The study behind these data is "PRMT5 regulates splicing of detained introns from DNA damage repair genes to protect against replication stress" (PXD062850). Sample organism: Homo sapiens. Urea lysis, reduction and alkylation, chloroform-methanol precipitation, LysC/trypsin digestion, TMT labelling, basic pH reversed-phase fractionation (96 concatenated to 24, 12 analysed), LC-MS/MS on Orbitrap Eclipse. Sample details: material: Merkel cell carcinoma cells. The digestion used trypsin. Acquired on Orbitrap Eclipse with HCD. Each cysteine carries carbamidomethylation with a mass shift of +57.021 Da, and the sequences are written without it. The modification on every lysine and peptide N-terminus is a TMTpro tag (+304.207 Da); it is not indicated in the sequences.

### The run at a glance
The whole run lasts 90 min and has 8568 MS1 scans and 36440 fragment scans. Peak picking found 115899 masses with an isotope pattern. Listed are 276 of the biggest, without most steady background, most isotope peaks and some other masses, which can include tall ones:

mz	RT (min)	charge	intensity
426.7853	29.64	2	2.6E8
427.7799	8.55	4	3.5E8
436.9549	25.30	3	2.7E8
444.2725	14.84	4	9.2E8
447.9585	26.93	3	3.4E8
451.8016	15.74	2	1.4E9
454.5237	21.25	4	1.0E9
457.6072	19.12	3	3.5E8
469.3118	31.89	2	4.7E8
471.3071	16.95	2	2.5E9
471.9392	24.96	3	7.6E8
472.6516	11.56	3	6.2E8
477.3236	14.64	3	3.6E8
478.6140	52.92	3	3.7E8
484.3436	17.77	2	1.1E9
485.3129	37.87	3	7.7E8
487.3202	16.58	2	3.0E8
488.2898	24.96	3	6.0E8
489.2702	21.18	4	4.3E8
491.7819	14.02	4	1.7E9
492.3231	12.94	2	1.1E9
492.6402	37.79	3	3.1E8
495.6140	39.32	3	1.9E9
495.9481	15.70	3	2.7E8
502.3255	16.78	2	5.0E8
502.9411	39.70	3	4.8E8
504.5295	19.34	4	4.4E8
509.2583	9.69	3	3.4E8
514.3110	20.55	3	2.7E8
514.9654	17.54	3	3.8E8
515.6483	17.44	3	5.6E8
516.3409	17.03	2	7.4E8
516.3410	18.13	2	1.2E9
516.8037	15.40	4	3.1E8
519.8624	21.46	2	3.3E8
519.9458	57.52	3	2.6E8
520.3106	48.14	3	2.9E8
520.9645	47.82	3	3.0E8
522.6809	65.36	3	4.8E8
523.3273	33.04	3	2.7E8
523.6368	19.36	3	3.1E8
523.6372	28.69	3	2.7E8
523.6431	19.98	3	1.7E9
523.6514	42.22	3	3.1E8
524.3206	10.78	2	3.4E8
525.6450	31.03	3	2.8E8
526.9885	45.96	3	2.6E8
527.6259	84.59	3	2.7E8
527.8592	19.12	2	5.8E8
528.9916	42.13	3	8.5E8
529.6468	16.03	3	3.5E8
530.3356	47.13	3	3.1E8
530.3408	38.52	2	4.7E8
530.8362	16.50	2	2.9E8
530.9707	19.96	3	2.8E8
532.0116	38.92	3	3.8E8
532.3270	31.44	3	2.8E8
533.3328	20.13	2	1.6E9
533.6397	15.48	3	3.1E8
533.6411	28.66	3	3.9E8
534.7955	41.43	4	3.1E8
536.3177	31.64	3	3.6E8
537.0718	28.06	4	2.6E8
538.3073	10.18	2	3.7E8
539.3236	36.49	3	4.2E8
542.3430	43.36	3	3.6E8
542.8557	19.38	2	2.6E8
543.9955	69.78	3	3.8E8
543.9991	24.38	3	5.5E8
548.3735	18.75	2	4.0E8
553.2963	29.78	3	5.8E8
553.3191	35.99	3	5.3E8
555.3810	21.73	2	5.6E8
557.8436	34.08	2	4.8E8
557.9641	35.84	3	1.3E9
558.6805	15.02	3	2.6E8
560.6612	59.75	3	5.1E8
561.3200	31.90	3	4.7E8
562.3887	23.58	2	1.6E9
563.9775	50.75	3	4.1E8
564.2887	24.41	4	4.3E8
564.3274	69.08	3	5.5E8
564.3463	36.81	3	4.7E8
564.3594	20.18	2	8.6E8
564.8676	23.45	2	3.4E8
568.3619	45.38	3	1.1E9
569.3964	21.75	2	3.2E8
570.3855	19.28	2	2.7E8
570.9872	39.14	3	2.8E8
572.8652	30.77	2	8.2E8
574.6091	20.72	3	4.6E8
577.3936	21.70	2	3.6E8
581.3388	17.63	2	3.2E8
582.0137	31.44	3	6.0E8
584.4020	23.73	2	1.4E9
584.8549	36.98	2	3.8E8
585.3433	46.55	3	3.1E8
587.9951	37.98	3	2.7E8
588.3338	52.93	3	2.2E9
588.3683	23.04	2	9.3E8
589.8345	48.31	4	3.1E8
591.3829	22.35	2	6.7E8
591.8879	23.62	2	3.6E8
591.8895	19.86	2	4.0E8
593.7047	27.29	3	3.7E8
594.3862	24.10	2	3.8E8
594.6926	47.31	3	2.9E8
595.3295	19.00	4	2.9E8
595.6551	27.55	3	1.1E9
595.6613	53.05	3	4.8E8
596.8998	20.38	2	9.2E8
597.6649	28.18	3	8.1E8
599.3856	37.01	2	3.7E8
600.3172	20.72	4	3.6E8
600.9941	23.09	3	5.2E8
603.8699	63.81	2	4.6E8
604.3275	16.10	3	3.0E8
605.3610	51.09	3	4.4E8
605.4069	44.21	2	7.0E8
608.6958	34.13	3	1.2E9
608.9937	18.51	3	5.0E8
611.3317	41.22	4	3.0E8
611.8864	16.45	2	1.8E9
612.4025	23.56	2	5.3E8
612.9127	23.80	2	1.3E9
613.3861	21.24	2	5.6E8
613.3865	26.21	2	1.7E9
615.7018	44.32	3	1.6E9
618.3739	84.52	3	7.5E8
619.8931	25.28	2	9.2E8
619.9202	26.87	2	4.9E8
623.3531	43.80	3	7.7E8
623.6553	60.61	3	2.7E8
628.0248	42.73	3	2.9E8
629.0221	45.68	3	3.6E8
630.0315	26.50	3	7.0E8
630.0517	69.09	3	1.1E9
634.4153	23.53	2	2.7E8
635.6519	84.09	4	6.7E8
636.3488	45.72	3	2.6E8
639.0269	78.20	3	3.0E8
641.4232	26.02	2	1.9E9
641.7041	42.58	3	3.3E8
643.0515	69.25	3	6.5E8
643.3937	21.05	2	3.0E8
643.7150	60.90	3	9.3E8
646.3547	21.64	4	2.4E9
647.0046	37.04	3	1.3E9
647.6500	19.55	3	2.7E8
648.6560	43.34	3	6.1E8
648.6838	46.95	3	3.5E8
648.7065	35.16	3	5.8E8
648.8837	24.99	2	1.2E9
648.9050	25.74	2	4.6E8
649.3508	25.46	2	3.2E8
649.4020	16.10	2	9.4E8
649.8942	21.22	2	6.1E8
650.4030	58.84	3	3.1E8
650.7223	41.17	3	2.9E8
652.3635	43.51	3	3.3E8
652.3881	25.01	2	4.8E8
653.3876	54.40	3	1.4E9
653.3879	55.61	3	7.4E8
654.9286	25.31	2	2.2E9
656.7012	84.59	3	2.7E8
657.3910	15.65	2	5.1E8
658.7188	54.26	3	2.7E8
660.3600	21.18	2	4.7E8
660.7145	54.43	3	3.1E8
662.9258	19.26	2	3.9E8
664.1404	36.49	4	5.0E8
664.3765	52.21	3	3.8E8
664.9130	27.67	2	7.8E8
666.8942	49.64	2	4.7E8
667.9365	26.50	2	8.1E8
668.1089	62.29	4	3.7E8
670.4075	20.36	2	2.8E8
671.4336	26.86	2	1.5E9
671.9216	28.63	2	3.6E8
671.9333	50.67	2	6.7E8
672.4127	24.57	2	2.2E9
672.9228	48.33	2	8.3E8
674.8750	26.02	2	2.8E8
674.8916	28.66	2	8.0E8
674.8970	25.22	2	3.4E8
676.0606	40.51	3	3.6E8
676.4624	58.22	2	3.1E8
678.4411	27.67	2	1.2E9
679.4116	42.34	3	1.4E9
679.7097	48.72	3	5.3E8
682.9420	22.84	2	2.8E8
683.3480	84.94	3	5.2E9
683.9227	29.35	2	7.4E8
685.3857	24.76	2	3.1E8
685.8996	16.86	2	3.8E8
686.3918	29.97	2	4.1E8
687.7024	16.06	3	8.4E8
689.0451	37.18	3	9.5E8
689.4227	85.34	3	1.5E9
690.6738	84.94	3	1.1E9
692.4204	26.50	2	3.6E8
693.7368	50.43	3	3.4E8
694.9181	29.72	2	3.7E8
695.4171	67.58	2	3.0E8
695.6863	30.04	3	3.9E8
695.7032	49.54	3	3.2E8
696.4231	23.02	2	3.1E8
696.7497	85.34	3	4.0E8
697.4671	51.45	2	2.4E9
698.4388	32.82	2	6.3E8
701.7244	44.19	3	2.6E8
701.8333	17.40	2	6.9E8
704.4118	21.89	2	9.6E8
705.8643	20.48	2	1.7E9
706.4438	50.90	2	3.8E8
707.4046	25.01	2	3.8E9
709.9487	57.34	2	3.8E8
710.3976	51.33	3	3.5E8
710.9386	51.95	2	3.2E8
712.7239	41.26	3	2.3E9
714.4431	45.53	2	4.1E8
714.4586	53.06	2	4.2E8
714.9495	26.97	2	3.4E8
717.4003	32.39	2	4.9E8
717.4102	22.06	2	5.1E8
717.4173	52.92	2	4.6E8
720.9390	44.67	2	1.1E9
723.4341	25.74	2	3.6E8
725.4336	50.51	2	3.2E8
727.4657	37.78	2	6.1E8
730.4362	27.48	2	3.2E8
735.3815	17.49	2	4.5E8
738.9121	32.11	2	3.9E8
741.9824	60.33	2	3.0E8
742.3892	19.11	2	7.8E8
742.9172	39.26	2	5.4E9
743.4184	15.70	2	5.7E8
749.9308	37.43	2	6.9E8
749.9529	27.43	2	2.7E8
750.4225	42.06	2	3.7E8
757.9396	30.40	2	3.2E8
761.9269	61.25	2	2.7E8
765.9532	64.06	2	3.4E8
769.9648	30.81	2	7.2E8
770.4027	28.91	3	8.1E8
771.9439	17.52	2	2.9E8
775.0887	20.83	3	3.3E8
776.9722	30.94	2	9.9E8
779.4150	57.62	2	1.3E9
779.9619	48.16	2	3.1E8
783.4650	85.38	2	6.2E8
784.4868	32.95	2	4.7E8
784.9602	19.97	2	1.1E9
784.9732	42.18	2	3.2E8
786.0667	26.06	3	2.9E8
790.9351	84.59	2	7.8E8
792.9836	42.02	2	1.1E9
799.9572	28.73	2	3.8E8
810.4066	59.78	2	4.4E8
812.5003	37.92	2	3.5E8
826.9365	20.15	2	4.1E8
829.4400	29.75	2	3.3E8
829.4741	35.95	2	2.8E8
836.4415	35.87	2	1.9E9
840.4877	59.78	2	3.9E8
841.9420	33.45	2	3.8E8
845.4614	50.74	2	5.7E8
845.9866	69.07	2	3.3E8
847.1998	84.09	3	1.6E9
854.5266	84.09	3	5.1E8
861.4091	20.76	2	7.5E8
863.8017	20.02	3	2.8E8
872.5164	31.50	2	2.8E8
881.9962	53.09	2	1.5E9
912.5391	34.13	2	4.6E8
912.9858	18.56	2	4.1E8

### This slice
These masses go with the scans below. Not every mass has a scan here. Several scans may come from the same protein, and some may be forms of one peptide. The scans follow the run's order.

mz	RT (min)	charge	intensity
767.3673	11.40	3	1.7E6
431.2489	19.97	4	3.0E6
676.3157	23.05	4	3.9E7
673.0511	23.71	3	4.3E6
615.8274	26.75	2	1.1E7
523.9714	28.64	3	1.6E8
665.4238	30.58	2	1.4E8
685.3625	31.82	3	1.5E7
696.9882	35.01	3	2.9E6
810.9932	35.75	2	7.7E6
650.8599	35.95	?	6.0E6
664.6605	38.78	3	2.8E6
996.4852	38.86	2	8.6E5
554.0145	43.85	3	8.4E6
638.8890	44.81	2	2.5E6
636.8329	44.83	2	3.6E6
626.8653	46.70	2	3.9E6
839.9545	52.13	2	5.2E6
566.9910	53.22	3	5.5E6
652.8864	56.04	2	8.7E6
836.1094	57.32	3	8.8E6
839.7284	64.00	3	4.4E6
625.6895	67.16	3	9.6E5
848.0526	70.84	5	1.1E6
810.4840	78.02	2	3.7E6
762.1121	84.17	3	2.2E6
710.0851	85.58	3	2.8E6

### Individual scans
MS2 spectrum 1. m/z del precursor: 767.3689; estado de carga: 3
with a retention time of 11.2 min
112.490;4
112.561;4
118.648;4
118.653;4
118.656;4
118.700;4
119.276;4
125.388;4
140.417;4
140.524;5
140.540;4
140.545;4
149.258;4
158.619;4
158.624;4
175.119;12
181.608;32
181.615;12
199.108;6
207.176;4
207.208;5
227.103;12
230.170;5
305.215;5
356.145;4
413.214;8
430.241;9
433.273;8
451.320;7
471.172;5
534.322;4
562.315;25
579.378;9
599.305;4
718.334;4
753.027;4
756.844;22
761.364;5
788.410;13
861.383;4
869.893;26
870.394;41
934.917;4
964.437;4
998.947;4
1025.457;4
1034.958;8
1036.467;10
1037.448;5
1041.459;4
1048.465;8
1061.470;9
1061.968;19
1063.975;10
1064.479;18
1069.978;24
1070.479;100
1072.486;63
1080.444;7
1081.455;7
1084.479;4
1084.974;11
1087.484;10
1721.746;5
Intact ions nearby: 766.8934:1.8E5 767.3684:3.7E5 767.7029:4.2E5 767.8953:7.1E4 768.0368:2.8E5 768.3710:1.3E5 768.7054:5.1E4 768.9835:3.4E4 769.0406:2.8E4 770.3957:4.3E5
Matched peaks: none made
Putative IDs: unidentified

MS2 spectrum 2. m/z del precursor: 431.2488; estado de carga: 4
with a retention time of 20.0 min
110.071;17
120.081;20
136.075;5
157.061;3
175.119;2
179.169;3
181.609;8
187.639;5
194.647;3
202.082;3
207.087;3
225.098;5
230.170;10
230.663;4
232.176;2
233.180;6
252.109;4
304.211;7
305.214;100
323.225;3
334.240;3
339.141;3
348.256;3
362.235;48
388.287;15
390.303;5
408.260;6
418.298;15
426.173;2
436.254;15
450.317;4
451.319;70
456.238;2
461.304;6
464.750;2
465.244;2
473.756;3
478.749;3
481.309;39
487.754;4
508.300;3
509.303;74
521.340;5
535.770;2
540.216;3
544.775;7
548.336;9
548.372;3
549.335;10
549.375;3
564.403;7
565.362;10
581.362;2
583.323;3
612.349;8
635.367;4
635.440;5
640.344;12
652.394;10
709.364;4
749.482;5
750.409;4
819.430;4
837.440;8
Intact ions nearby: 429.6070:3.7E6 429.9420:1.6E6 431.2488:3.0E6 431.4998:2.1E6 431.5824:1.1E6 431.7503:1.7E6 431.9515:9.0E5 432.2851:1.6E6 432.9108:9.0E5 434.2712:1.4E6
Matched peaks: none made
Putative IDs: none found

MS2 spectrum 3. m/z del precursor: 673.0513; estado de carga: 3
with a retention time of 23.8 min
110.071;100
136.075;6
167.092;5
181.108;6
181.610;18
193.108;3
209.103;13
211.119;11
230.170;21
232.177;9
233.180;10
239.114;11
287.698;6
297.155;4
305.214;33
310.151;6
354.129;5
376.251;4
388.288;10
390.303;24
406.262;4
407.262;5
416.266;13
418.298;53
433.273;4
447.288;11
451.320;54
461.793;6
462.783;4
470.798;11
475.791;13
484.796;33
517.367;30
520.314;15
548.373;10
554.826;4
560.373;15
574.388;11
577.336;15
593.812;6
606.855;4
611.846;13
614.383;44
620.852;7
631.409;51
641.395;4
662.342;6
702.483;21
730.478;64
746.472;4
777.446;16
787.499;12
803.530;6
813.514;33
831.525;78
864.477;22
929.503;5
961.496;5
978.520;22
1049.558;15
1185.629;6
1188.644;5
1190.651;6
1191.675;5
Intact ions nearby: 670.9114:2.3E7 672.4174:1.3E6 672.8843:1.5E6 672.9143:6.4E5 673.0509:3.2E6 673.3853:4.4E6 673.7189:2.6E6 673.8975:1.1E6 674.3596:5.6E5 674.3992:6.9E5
Matched peaks:
451.32	y1+
614.38	y2+
777.45	y3+
864.48	y4+
978.52	y5+
1049.56	y6+
593.81	y7++
418.30	b1+
517.37	b2+
574.39	b3+
631.41	b4+
730.48	b5+
831.53	b6+
484.80	b7++
520.31	b8++
577.34	b9++
620.85	b10++
961.50	y5-NH3+
813.51	b6-H2O+
475.79	b7-H2O++
611.85	b10-H2O++
390.30	a1+
702.48	a5+
803.53	a6+
181.11	internal-HA-CO
209.10	internal-HA
211.12	internal-TH-CO
239.11	internal-TH
310.15	internal-THA
110.07	H immonium
136.08	Y immonium
305.21	cleaved tag
Putative IDs:
1. IVGGVTHANSYYK (99%)

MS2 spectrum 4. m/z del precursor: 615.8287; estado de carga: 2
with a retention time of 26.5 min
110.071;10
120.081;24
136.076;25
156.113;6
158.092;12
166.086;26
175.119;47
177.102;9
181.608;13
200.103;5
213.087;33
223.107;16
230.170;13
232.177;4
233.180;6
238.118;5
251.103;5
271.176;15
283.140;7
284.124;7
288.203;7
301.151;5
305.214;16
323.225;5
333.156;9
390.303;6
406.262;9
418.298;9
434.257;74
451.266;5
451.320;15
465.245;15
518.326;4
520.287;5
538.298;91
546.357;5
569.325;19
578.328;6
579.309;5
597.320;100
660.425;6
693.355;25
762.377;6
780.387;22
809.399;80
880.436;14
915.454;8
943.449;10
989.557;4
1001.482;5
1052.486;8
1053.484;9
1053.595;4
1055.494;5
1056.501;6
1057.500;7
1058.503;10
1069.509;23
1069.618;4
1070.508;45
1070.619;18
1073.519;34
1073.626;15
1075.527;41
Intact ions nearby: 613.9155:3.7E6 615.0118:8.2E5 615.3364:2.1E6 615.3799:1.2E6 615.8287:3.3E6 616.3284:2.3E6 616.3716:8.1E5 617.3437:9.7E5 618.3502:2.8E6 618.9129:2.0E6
Matched peaks:
175.12	y1+
288.20	y2+
451.27	y3+
538.30	y4+
465.25	b1+
578.33	b2+
693.36	b3+
780.39	b4+
943.45	b5+
158.09	y1-NH3+
271.18	y2-NH3+
520.29	y4-H2O+
762.38	b4-H2O+
915.45	a5+
136.08	Y immonium
305.21	cleaved tag
Putative IDs:
1. CLDSYLR (99%)

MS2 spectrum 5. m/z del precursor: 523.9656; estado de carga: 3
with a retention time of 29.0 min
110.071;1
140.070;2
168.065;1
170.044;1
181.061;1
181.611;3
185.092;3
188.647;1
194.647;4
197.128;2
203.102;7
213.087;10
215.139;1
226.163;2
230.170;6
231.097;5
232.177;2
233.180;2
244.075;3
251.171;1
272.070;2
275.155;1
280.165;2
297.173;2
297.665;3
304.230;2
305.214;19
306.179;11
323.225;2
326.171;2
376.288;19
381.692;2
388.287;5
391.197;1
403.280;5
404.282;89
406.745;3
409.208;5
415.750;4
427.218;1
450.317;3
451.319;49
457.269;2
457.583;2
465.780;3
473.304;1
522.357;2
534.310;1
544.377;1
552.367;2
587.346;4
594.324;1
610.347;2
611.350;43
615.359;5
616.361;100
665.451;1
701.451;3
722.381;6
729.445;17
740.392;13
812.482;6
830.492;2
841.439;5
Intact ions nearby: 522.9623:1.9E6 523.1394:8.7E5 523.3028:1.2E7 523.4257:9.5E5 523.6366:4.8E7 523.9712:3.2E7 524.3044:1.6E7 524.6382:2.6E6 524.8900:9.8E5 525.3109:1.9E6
Matched peaks:
451.32	y1+
226.16	y1++
611.35	y2+
306.18	y2++
740.39	y3+
841.44	y4+
404.28	b1+
616.36	b3+
729.45	b4+
830.49	b5+
594.32	y2-NH3+
297.67	y2-NH3++
722.38	y3-H2O+
812.48	b5-H2O+
376.29	a1+
701.45	a4+
185.09	internal-PD-CO
197.13	internal-IT-H2O
203.10	internal-TE-CO
213.09	internal-PD
215.14	internal-IT
231.10	internal-TE
326.17	internal-PDI
427.22	internal-PDIT
305.21	cleaved tag
Putative IDs:
1. VPDITECK (99%)

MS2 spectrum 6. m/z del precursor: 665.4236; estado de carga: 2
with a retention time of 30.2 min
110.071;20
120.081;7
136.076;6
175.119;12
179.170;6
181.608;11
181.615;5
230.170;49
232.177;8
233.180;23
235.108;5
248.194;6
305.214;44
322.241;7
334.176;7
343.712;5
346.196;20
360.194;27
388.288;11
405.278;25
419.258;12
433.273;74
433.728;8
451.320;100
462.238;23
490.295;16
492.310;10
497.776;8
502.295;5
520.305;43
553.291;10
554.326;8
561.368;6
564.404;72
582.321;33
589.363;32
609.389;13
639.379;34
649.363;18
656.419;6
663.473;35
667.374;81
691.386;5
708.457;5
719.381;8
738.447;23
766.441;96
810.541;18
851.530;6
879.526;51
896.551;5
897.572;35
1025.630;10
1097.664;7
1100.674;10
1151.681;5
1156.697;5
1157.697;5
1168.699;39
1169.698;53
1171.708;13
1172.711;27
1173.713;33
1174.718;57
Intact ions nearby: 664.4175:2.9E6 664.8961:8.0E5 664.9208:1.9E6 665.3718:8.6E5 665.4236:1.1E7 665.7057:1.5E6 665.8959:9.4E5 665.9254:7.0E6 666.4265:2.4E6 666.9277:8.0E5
Matched peaks: none made
Putative IDs: not identified

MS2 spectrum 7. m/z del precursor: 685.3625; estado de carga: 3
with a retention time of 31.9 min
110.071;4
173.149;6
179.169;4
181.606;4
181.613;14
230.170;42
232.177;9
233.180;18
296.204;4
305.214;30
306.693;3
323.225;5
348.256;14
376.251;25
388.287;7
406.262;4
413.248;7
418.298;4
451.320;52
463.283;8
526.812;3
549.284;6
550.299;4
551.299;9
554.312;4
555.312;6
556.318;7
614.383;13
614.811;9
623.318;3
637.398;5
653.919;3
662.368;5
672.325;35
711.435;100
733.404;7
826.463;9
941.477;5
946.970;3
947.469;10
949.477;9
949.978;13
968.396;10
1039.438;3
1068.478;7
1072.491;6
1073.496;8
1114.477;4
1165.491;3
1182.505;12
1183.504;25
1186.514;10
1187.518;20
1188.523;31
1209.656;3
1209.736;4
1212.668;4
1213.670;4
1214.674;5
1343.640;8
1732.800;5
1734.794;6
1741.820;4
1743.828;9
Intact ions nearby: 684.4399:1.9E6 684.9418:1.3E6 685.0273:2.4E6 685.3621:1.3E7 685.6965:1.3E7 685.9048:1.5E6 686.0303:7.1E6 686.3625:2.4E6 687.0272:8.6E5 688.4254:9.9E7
Matched peaks:
451.32	y1+
711.44	y3+
826.46	y4+
1343.64	b8+
305.21	cleaved tag
Putative IDs:
1. FEQEYLNDLM(ox)K (80%)

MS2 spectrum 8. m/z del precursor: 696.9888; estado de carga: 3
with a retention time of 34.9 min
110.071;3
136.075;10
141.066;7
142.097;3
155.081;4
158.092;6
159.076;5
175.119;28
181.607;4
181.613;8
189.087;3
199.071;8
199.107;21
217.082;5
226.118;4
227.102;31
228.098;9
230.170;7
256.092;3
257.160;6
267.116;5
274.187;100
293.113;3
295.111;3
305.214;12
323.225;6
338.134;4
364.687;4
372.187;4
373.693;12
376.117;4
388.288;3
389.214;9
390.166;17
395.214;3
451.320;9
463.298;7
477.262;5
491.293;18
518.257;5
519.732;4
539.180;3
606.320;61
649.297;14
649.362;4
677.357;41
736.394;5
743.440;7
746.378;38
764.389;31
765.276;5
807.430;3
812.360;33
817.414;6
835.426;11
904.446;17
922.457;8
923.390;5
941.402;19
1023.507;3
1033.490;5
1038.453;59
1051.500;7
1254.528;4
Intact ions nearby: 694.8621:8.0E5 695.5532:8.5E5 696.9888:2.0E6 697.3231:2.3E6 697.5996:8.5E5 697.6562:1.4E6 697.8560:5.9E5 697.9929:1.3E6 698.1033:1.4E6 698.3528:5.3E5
Matched peaks:
175.12	y1+
274.19	y2+
389.21	y3+
518.26	y4+
649.30	y5+
812.36	y6+
941.40	y7+
1038.45	y8+
519.73	y8++
1254.53	y10+
491.29	b1+
606.32	b2+
677.36	b3+
764.39	b4+
835.43	b5+
922.46	b6+
1051.50	b7+
158.09	y1-NH3+
257.16	y2-NH3+
372.19	y3-NH3+
923.39	y7-H2O+
746.38	b4-H2O+
817.41	b5-H2O+
904.45	b6-H2O+
1033.49	b7-H2O+
463.30	a1+
649.36	a3+
736.39	a4+
807.43	a5+
1023.51	a7+
141.07	internal-AS-H2O
159.08	internal-AS
189.09	internal-SE-CO
199.07	internal-SE-H2O
199.11	internal-EP-CO
217.08	internal-SE
227.10	internal-EP
267.12	internal-YM-CO
293.11	internal-EY
295.11	internal-YM
376.12	internal-MED
390.17	internal-PEY
539.18	internal-YMED
765.28	internal-PEYMED
136.08	Y immonium
305.21	cleaved tag
Putative IDs:
1. WDASASEPEYMEDVR (99%)

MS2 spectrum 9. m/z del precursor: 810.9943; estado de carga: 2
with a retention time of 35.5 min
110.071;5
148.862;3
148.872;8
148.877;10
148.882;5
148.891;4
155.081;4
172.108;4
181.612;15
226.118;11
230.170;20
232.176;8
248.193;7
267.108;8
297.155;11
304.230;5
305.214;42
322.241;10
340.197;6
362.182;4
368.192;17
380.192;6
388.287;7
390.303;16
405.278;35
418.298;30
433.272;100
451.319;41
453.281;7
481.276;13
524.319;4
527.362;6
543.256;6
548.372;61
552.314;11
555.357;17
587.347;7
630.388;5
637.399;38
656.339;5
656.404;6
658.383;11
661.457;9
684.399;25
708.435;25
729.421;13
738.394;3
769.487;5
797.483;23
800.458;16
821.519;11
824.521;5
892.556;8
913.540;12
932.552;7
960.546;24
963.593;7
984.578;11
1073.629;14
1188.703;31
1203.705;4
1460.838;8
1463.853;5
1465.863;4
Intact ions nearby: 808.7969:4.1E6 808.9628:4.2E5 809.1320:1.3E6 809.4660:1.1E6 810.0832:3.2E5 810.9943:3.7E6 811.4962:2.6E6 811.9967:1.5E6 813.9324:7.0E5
Matched peaks:
451.32	y1+
637.40	y2+
708.44	y3+
821.52	y4+
892.56	y5+
963.59	y6+
1188.70	y9+
433.27	b1+
587.35	b3+
658.38	b4+
729.42	b5+
800.46	b6+
913.54	b7+
984.58	b8+
405.28	a1+
630.39	a4+
155.08	internal-PG
226.12	internal-PGA
297.16	internal-PGAA
368.19	internal-PGAAA
481.28	internal-PGAAAL
305.21	cleaved tag
Putative IDs:
1. QPGAAALAWK (90%)

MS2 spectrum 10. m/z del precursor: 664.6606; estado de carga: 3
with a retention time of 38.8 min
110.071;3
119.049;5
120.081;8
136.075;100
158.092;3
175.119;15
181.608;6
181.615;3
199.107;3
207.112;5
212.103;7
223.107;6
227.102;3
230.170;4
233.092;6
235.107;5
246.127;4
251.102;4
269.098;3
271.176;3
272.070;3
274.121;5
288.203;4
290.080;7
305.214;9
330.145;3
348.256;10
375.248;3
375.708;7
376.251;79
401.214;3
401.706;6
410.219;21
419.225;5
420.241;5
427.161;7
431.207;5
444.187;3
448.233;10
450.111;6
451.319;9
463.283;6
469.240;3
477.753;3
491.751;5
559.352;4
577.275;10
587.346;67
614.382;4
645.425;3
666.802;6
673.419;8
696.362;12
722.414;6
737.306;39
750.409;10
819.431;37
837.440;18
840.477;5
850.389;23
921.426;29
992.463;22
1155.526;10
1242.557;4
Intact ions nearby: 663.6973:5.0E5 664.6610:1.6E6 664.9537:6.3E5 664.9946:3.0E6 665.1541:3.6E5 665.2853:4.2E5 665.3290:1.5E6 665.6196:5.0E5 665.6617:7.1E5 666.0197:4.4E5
Matched peaks:
175.12	y1+
288.20	y2+
448.23	y3+
577.28	y4+
737.31	y5+
850.39	y6+
921.43	y7+
992.46	y8+
1155.53	y9+
1242.56	y10+
376.25	b1+
587.35	b3+
750.41	b4+
837.44	b5+
158.09	y1-NH3+
271.18	y2-NH3+
431.21	y3-NH3+
819.43	b5-H2O+
348.26	a1+
559.35	a3+
722.41	a4+
207.11	internal-YA-CO
212.10	internal-PN
223.11	internal-YS-CO
233.09	internal-YS-H2O
235.11	internal-YA
246.13	internal-LC-CO
251.10	internal-YS
272.07	internal-CE-H2O
274.12	internal-LC
290.08	internal-CE
419.23	internal-YAAL
450.11	internal-CEC
136.08	Y immonium
305.21	cleaved tag
Putative IDs:
1. APNYSYAALCECLR (99%)

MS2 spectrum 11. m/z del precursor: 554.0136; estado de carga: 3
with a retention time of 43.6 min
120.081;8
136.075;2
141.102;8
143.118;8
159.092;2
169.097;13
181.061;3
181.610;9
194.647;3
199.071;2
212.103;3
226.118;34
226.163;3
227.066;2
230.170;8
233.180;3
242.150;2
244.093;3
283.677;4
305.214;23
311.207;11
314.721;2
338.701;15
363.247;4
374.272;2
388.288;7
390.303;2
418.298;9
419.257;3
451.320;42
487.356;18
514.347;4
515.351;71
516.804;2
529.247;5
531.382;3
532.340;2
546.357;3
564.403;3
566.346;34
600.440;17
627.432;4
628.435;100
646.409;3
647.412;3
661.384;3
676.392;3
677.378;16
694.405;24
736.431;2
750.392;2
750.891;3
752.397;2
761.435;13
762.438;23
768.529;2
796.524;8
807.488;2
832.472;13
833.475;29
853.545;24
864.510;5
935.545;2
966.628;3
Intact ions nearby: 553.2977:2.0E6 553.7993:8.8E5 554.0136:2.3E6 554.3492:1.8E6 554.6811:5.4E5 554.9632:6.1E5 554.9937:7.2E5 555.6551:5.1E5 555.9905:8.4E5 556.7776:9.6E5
Matched peaks:
451.32	y1+
226.16	y1++
566.35	y2+
283.68	y2++
694.41	y3+
807.49	y4+
864.51	y5+
935.55	y6+
516.80	y7++
515.35	b2+
628.44	b3+
796.52	b5+
853.55	b6+
966.63	b7+
676.39	y3-H2O+
677.38	y3-NH3+
338.70	y3-H2O++
374.27	a1+
487.36	a2+
600.44	a3+
768.53	a5+
141.10	internal-PA-CO
169.10	internal-PA
226.12	internal-PAG
242.15	internal-IQ
244.09	internal-QD
305.21	cleaved tag
Putative IDs:
1. PLLPAGIQDK (99%)

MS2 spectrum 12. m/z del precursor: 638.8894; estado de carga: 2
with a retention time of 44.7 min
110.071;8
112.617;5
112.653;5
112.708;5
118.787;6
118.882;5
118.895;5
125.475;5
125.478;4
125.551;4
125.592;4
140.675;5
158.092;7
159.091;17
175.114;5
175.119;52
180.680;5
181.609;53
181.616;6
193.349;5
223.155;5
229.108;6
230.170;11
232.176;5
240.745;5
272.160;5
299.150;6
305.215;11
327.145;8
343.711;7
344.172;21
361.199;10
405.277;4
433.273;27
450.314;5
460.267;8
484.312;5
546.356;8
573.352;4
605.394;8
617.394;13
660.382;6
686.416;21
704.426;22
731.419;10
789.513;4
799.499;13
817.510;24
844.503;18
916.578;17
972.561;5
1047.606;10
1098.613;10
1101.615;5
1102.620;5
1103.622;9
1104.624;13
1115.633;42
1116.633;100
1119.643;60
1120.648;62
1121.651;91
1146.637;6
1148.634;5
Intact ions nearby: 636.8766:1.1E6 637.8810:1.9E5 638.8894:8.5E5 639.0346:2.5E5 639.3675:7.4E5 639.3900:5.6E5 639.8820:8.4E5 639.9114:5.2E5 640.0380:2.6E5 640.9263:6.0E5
Matched peaks:
175.12	y1+
361.20	y2+
460.27	y3+
573.35	y4+
660.38	y5+
731.42	y6+
844.50	y7+
433.27	b1+
546.36	b2+
617.39	b3+
704.43	b4+
817.51	b5+
916.58	b6+
158.09	y1-NH3+
344.17	y2-NH3+
686.42	b4-H2O+
799.50	b5-H2O+
405.28	a1+
789.51	a5+
272.16	internal-IAS
159.09	W immonium
305.22	cleaved tag
Putative IDs:
1. QIASLVWR (99%)

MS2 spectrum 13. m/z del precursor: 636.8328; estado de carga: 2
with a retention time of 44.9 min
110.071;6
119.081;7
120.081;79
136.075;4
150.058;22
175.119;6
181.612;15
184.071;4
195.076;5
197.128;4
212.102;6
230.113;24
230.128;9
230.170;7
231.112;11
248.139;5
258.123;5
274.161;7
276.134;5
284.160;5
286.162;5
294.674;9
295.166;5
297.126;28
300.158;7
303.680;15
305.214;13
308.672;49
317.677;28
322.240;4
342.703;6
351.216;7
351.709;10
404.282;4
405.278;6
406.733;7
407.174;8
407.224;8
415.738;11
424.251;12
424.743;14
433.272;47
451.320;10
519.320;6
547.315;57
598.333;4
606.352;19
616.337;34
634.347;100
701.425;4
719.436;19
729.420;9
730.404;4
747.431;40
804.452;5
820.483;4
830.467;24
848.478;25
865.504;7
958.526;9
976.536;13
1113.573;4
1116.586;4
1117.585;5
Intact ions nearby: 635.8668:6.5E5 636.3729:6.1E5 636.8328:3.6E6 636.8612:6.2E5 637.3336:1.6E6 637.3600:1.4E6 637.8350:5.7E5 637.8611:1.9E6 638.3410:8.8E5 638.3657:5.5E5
Matched peaks:
150.06	y1+
297.13	y2+
433.27	b1+
547.32	b2+
634.35	b3+
747.43	b4+
848.48	b5+
976.54	b6+
407.17	y3-H2O+
616.34	b3-H2O+
729.42	b4-H2O+
730.40	b4-NH3+
830.47	b5-H2O+
958.53	b6-H2O+
405.28	a1+
519.32	a2+
606.35	a3+
719.44	a4+
820.48	a5+
212.10	internal-TQ-H2O
230.11	internal-TQ
248.14	internal-QF-CO
276.13	internal-QF
120.08	F immonium
305.21	cleaved tag
Putative IDs:
1. QNSLTQFM (99%)

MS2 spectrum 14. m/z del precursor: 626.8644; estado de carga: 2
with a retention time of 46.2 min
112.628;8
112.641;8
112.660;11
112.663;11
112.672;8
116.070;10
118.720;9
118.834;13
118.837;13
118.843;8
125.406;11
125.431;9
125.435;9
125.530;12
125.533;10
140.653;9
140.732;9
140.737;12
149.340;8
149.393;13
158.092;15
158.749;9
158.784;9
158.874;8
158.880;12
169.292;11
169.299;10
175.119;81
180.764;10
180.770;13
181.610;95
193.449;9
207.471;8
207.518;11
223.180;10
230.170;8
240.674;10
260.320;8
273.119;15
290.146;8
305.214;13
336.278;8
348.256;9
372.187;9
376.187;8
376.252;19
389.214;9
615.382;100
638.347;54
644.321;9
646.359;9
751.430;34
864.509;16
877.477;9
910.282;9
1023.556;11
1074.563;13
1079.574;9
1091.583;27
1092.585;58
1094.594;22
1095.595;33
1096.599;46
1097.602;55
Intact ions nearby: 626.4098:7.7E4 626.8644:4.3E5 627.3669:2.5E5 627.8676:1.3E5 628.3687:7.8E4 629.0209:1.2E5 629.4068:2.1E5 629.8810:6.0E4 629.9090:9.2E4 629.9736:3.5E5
Matched peaks:
175.12	y1+
290.15	y2+
389.21	y3+
615.38	y5+
877.48	y7+
376.25	b1+
638.35	b3+
751.43	b4+
864.51	b5+
158.09	y1-NH3+
273.12	y2-NH3+
372.19	y3-NH3+
348.26	a1+
376.19	internal-FDL
305.21	cleaved tag
Putative IDs:
1. AFDLIVDR (99%)

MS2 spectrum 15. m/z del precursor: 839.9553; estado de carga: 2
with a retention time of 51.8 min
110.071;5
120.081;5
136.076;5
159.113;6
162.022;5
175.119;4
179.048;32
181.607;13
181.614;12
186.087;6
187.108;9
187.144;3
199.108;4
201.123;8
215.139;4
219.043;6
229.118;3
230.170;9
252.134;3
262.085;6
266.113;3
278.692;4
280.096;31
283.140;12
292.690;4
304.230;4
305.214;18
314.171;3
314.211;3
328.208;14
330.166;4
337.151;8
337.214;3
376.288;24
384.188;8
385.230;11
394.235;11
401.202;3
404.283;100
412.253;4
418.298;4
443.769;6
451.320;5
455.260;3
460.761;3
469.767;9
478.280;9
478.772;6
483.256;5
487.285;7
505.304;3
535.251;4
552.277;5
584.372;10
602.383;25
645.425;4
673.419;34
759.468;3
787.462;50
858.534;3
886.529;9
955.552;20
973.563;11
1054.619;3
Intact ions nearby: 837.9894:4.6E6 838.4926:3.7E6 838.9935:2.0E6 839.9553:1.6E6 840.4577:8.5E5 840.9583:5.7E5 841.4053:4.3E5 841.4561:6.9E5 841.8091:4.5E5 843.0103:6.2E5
Matched peaks:
179.05	y1+
280.10	y2+
404.28	b1+
602.38	b3+
673.42	b4+
787.46	b5+
886.53	b6+
973.56	b7+
262.09	y2-H2O+
584.37	b3-H2O+
955.55	b7-H2O+
1054.62	b8-H2O+
376.29	a1+
645.43	a4+
759.47	a5+
858.53	a6+
159.11	internal-VS-CO
186.09	internal-AN
187.11	internal-VS
187.14	internal-LT-CO
199.11	internal-PT
201.12	internal-DL-CO
215.14	internal-LT
229.12	internal-DL
314.17	internal-VVD
330.17	internal-DLT
384.19	internal-PTAN
401.20	internal-SVVD
483.26	internal-PTANV
305.21	cleaved tag
Putative IDs:
1. VPTANVSVVDLTC (99%)

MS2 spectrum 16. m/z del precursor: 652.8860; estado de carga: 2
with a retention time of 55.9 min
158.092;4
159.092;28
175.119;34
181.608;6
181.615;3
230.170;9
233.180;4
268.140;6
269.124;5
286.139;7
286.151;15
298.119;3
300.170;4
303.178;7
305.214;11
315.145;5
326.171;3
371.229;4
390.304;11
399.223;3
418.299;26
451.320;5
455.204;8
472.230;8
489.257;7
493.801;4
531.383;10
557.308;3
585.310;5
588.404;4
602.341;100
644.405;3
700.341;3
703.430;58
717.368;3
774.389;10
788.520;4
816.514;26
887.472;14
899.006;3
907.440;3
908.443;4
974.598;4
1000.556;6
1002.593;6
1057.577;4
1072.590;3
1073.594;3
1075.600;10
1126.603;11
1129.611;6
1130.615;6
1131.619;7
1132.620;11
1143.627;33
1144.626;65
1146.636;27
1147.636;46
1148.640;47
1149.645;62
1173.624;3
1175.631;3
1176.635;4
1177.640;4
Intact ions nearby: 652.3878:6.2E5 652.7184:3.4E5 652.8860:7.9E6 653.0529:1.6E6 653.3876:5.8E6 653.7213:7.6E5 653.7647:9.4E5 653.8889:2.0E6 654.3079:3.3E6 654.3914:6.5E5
Matched peaks:
175.12	y1+
303.18	y2+
489.26	y3+
602.34	y4+
717.37	y5+
774.39	y6+
887.47	y7+
418.30	b1+
531.38	b2+
588.40	b3+
703.43	b4+
816.51	b5+
1002.59	b6+
158.09	y1-NH3+
286.15	y2-NH3+
472.23	y3-NH3+
585.31	y4-NH3+
700.34	y5-NH3+
390.30	a1+
788.52	a5+
974.60	a6+
286.14	internal-LGD
300.17	internal-LW
315.15	internal-WQ
399.22	internal-LGDL
159.09	W immonium
305.21	cleaved tag
Putative IDs:
1. LLGDLWQR (99%)

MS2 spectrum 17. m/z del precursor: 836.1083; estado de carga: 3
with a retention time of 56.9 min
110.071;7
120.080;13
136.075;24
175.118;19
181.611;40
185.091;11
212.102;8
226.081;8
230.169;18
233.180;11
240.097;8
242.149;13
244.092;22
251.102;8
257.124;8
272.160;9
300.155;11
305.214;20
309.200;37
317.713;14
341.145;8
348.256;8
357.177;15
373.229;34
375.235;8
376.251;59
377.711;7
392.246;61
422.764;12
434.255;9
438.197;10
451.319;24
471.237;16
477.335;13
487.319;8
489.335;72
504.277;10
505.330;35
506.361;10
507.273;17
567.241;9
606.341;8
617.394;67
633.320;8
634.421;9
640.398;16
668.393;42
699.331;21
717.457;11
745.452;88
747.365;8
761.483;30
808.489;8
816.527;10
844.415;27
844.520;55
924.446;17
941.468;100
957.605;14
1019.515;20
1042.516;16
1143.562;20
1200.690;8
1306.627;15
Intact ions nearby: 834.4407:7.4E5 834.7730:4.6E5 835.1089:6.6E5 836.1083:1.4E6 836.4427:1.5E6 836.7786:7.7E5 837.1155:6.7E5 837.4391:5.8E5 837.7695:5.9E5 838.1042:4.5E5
Matched peaks:
175.12	y1+
375.24	y3+
504.28	y4+
633.32	y5+
747.37	y6+
844.42	y7+
941.47	y8+
471.24	y8++
1042.52	y9+
1143.56	y10+
1306.63	y11+
376.25	b1+
489.34	b2+
617.39	b3+
745.45	b4+
844.52	b5+
957.61	b6+
1200.69	b8+
924.45	y8-NH3+
348.26	a1+
717.46	a4+
816.53	a5+
212.10	internal-PN
242.15	internal-LQ
244.09	internal-QD
257.12	internal-QQ
300.16	internal-TTP
341.15	internal-PNE
357.18	internal-IQD
438.20	internal-PPNE
567.24	internal-PPNEE
136.08	Y immonium
305.21	cleaved tag
Putative IDs:
1. ALQQVIQDYTTPPNEELSR (99%)

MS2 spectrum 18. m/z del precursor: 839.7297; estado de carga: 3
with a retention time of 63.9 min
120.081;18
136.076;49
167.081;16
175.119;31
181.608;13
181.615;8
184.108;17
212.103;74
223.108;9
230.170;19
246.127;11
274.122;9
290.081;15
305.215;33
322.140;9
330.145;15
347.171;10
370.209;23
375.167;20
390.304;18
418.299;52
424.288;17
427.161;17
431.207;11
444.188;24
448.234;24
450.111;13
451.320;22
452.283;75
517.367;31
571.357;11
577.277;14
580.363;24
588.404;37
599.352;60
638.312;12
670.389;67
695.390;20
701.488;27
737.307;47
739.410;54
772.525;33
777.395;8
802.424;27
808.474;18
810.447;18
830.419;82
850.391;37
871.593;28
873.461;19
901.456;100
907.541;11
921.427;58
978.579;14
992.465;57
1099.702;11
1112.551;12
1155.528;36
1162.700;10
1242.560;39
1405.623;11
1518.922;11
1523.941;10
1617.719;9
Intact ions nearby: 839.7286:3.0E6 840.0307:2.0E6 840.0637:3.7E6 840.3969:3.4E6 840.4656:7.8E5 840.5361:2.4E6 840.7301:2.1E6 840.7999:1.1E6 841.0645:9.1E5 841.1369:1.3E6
Relative to scan 10, the neutral mass is about 525.21 Da heavier. Shared peaks include that scan's y3+, y4+, y5+, y6+, y7+, y8+, y9+ and y10+. Shifted by that mass: scan 10's b1+ to 901.46 (b5+ here), b3+ to 1112.55 (b7+ here).
Matched peaks:
175.12	y1+
448.23	y3+
577.28	y4+
737.31	y5+
850.39	y6+
921.43	y7+
992.47	y8+
1155.53	y9+
1242.56	y10+
1405.62	y11+
452.28	b1+
599.35	b2+
670.39	b3+
830.42	b4+
901.46	b5+
1112.55	b7+
431.21	y3-NH3+
424.29	a1+
571.36	a2+
802.42	a4+
873.46	a5+
184.11	internal-PN-CO
212.10	internal-PN
246.13	internal-LC-CO
274.12	internal-LC
290.08	internal-CE
322.14	internal-SYA
375.17	internal-PNY
450.11	internal-CEC
120.08	F immonium
136.08	Y immonium
305.22	cleaved tag
Putative IDs:
1. FFACAPNYSYAALCECLR (99%)

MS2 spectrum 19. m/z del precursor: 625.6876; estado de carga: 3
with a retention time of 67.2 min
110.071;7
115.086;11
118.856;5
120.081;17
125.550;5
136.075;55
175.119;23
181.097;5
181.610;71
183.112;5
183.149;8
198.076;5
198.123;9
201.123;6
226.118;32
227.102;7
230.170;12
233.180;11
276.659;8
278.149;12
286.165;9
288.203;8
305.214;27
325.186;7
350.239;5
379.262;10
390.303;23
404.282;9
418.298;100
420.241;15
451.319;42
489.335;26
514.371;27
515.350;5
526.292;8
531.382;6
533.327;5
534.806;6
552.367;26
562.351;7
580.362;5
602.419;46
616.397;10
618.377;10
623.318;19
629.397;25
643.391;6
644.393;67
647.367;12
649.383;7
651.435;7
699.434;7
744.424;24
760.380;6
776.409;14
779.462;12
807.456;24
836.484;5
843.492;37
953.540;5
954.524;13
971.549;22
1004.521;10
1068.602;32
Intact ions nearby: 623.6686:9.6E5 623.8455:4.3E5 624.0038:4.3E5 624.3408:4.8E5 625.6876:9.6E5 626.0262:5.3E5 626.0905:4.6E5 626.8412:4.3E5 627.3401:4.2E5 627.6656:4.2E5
Matched peaks:
175.12	y1+
288.20	y2+
514.37	y4+
629.40	y5+
744.42	y6+
843.49	y7+
971.55	y8+
1068.60	y9+
534.81	y9++
418.30	b1+
515.35	b2+
644.39	b3+
807.46	b4+
953.54	y8-H2O+
954.52	y8-NH3+
526.29	y9-NH3++
390.30	a1+
616.40	a3+
779.46	a4+
198.12	internal-PQ-CO
226.12	internal-PQ
227.10	internal-PE
325.19	internal-PQV
136.08	Y immonium
305.21	cleaved tag
Putative IDs:
1. LPEYPQVDDLLLR (99%)
Another precursor seems to contribute: DINEIDINMNDPLFTK (4+, m/z 625.84): y1+ 451.32, b2+ 533.33, y2+ 552.37, b3+ 647.37, y3+ 699.43, b4+ 776.41, b6+ 1004.52

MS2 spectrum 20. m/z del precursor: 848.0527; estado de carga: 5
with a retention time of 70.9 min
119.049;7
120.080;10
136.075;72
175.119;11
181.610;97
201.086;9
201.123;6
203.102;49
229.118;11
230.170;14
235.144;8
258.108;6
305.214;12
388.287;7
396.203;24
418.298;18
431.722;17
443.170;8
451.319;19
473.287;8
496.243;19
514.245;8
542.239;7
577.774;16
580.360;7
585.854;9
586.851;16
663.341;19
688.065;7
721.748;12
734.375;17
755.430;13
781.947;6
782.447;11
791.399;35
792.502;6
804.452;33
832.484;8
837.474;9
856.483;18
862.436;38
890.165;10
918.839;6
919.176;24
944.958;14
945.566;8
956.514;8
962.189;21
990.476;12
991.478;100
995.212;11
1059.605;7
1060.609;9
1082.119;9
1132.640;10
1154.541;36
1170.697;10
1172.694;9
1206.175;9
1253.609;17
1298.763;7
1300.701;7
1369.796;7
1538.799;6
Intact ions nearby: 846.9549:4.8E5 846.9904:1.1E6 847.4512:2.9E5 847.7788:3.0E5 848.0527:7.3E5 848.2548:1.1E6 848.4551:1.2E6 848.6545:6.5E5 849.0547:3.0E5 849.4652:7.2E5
Matched peaks:
175.12	y1+
792.50	y5+
1170.70	y8+
585.85	y8++
1298.76	y10+
1369.80	y11+
688.07	y14+++
1082.12	y15++
721.75	y15+++
1132.64	y16++
755.43	y16+++
1206.18	y17++
804.45	y17+++
837.47	y18+++
856.48	y19+++
890.17	y20+++
919.18	y21+++
962.19	y22+++
995.21	y23+++
663.34	b3+
734.38	b4+
791.40	b5+
862.44	b6+
991.48	b7+
1154.54	b8+
1253.61	b9+
201.09	internal-AE
201.12	internal-VE-CO
203.10	internal-TT
229.12	internal-VE
258.11	internal-GAE
120.08	F immonium
136.08	Y immonium
305.21	cleaved tag
Putative IDs:
1. WGDAGAEYVVESTGVFTTMEKAGAHLQGGAKR (99%)

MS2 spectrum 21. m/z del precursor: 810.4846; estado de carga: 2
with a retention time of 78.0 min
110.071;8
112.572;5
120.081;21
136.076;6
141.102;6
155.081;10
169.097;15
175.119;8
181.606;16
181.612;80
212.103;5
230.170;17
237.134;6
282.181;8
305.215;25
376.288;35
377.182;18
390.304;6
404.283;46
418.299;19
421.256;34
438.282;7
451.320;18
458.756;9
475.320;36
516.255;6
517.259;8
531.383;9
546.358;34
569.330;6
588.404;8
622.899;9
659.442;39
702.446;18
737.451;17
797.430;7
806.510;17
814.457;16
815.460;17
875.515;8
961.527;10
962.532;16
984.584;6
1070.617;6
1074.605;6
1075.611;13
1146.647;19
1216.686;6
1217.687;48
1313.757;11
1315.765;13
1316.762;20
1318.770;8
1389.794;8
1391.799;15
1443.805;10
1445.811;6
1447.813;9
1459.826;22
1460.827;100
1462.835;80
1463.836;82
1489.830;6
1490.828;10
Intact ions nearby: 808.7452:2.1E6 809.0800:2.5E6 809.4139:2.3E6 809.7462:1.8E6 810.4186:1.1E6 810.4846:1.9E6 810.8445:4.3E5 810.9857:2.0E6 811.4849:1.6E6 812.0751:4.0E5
Matched peaks:
377.18	y4+
814.46	y8+
961.53	y9+
1074.61	y10+
1216.69	y12+
404.28	b1+
475.32	b2+
546.36	b3+
659.44	b4+
806.51	b5+
516.26	y5-NH3+
797.43	y8-NH3+
376.29	a1+
212.10	internal-PGG
282.18	internal-PAL
438.28	internal-PALR
120.08	F immonium
305.22	cleaved tag
Putative IDs:
1. VAALFPALRPGGF (99%)

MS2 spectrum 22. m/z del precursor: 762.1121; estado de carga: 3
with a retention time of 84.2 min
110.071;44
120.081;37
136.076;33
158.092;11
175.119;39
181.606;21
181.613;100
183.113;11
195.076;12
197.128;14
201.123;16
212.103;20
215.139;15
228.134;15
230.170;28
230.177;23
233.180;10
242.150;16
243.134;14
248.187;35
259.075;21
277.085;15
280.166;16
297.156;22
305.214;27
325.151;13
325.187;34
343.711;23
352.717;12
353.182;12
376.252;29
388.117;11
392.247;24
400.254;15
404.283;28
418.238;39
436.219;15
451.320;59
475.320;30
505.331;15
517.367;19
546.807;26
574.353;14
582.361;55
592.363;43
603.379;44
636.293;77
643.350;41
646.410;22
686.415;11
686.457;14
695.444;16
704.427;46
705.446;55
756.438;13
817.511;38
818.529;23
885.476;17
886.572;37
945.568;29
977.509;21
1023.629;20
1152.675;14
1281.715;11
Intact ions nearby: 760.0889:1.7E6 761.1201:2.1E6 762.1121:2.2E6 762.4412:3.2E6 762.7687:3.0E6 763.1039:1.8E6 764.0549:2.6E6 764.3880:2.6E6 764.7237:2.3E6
Matched peaks:
175.12	y1+
686.46	y6+
886.57	y8+
1023.63	y9+
1152.68	y10+
1281.72	y11+
392.25	b1+
505.33	b2+
592.36	b3+
705.45	b4+
818.53	b5+
158.09	y1-NH3+
574.35	b3-H2O+
756.44	precursor-NH3+++
110.07	H immonium
305.21	cleaved tag
Putative IDs:
1. SISLLNAEEHSIATLLLR (99%)

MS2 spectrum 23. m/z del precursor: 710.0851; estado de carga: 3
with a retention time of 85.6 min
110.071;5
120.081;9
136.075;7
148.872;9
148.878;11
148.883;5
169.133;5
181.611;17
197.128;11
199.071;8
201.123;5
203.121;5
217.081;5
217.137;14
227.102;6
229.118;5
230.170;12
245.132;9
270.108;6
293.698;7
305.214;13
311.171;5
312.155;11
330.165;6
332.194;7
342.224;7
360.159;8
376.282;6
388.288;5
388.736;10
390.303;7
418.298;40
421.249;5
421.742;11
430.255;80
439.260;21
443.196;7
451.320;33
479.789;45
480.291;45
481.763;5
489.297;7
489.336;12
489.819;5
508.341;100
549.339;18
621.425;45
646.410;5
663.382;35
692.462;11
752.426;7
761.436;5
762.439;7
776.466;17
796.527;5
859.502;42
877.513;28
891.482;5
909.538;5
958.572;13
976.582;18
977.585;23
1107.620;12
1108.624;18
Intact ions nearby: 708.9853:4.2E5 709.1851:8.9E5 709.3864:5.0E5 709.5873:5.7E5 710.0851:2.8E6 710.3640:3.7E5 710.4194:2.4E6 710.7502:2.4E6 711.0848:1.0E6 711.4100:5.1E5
Matched peaks:
451.32	y1+
508.34	y2+
621.43	y3+
692.46	y4+
418.30	b1+
549.34	b2+
663.38	b3+
776.47	b4+
877.51	b5+
976.58	b6+
1107.62	b7+
859.50	b5-H2O+
958.57	b6-H2O+
390.30	a1+
199.07	internal-DT-H2O
201.12	internal-TV
217.08	internal-DT
217.14	internal-ML-CO
229.12	internal-LD
245.13	internal-ML
312.16	internal-LDT-H2O
330.17	internal-LDT
360.16	internal-MLD
305.21	cleaved tag
Putative IDs:
1. IMNLTVMLDTALGK (99%)

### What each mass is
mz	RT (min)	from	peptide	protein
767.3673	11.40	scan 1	no label	-
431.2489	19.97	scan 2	no label	-
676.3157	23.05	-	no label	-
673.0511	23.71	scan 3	IVGGVTHANSYYK	TMEM38B
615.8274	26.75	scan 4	CLDSYLR	ASCC2
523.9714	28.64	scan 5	VPDITECK	NDUFB10
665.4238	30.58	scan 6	no label	-
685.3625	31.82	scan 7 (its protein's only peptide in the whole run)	FEQEYLNDLM(ox)K (uncertain)	LY75, if the peptide is right (rests on one peptide)
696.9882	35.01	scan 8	WDASASEPEYMEDVR	MFN1
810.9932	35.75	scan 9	QPGAAALAWK	TMEM38B
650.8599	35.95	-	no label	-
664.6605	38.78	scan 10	APNYSYAALCECLR	NUDCD1
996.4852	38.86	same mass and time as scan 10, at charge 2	APNYSYAALCECLR	NUDCD1
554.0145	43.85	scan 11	PLLPAGIQDK	MFN1
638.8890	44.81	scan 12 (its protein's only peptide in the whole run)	QIASLVWR	WDFY3 (rests on one peptide)
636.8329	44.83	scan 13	QNSLTQFM	EIF2B4
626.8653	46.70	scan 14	AFDLIVDR	NDUFB10
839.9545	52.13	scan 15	VPTANVSVVDLTC	GAPDH
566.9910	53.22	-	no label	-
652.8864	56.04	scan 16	LLGDLWQR	ASCC2
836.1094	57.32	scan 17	ALQQVIQDYTTPPNEELSR	EIF2B4
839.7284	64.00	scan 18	FFACAPNYSYAALCECLR	NUDCD1
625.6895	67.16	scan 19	LPEYPQVDDLLLR	EIF2B4
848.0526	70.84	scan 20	WGDAGAEYVVESTGVFTTMEKAGAHLQGGAKR	GAPDH
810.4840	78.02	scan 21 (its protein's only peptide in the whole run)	VAALFPALRPGGF	SQSTM1 (rests on one peptide)
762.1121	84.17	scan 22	SISLLNAEEHSIATLLLR	NUDCD1
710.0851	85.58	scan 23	IMNLTVMLDTALGK	NUDCD1

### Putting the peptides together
- Scans 3 and 9: 2 peptides of Trimeric intracellular cation channel type B (TMEM38B, Q9NVV0). These scans cover residues 36-45 and 126-138 of its 291 residues.
- Scans 4 and 16: 2 peptides of Activating signal cointegrator 1 complex subunit 2 (ASCC2, Q9H1I8). These scans cover residues 90-96 and 304-311 of its 757 residues.
- Scans 5 and 14: 2 peptides of NADH dehydrogenase [ubiquinone] 1 beta subcomplex subunit 10 (NDUFB10, O96000). These scans cover residues 30-37 and 65-72 of its 172 residues.
- Scans 8 and 11: 2 peptides of Mitofusin-1 (MFN1, Q8IWA4). These scans cover residues 239-253 and 482-491 of its 741 residues.
- Scans 10, 18, 22 and 23: 4 peptides of NudC domain-containing protein 1 (NUDCD1, Q96RS6). These scans cover residues 84-97, 169-186 and 498-515 of its 583 residues.
- Scans 13, 17 and 19: 3 peptides of Translation initiation factor eIF2B subunit delta (EIF2B4, Q9UI10). These scans cover residues 144-156, 189-196 and 232-250 of its 523 residues.
- Scans 15 and 20: 2 peptides of Glyceraldehyde-3-phosphate dehydrogenase (GAPDH, P04406). These scans cover residues 87-118 and 235-247 of its 335 residues.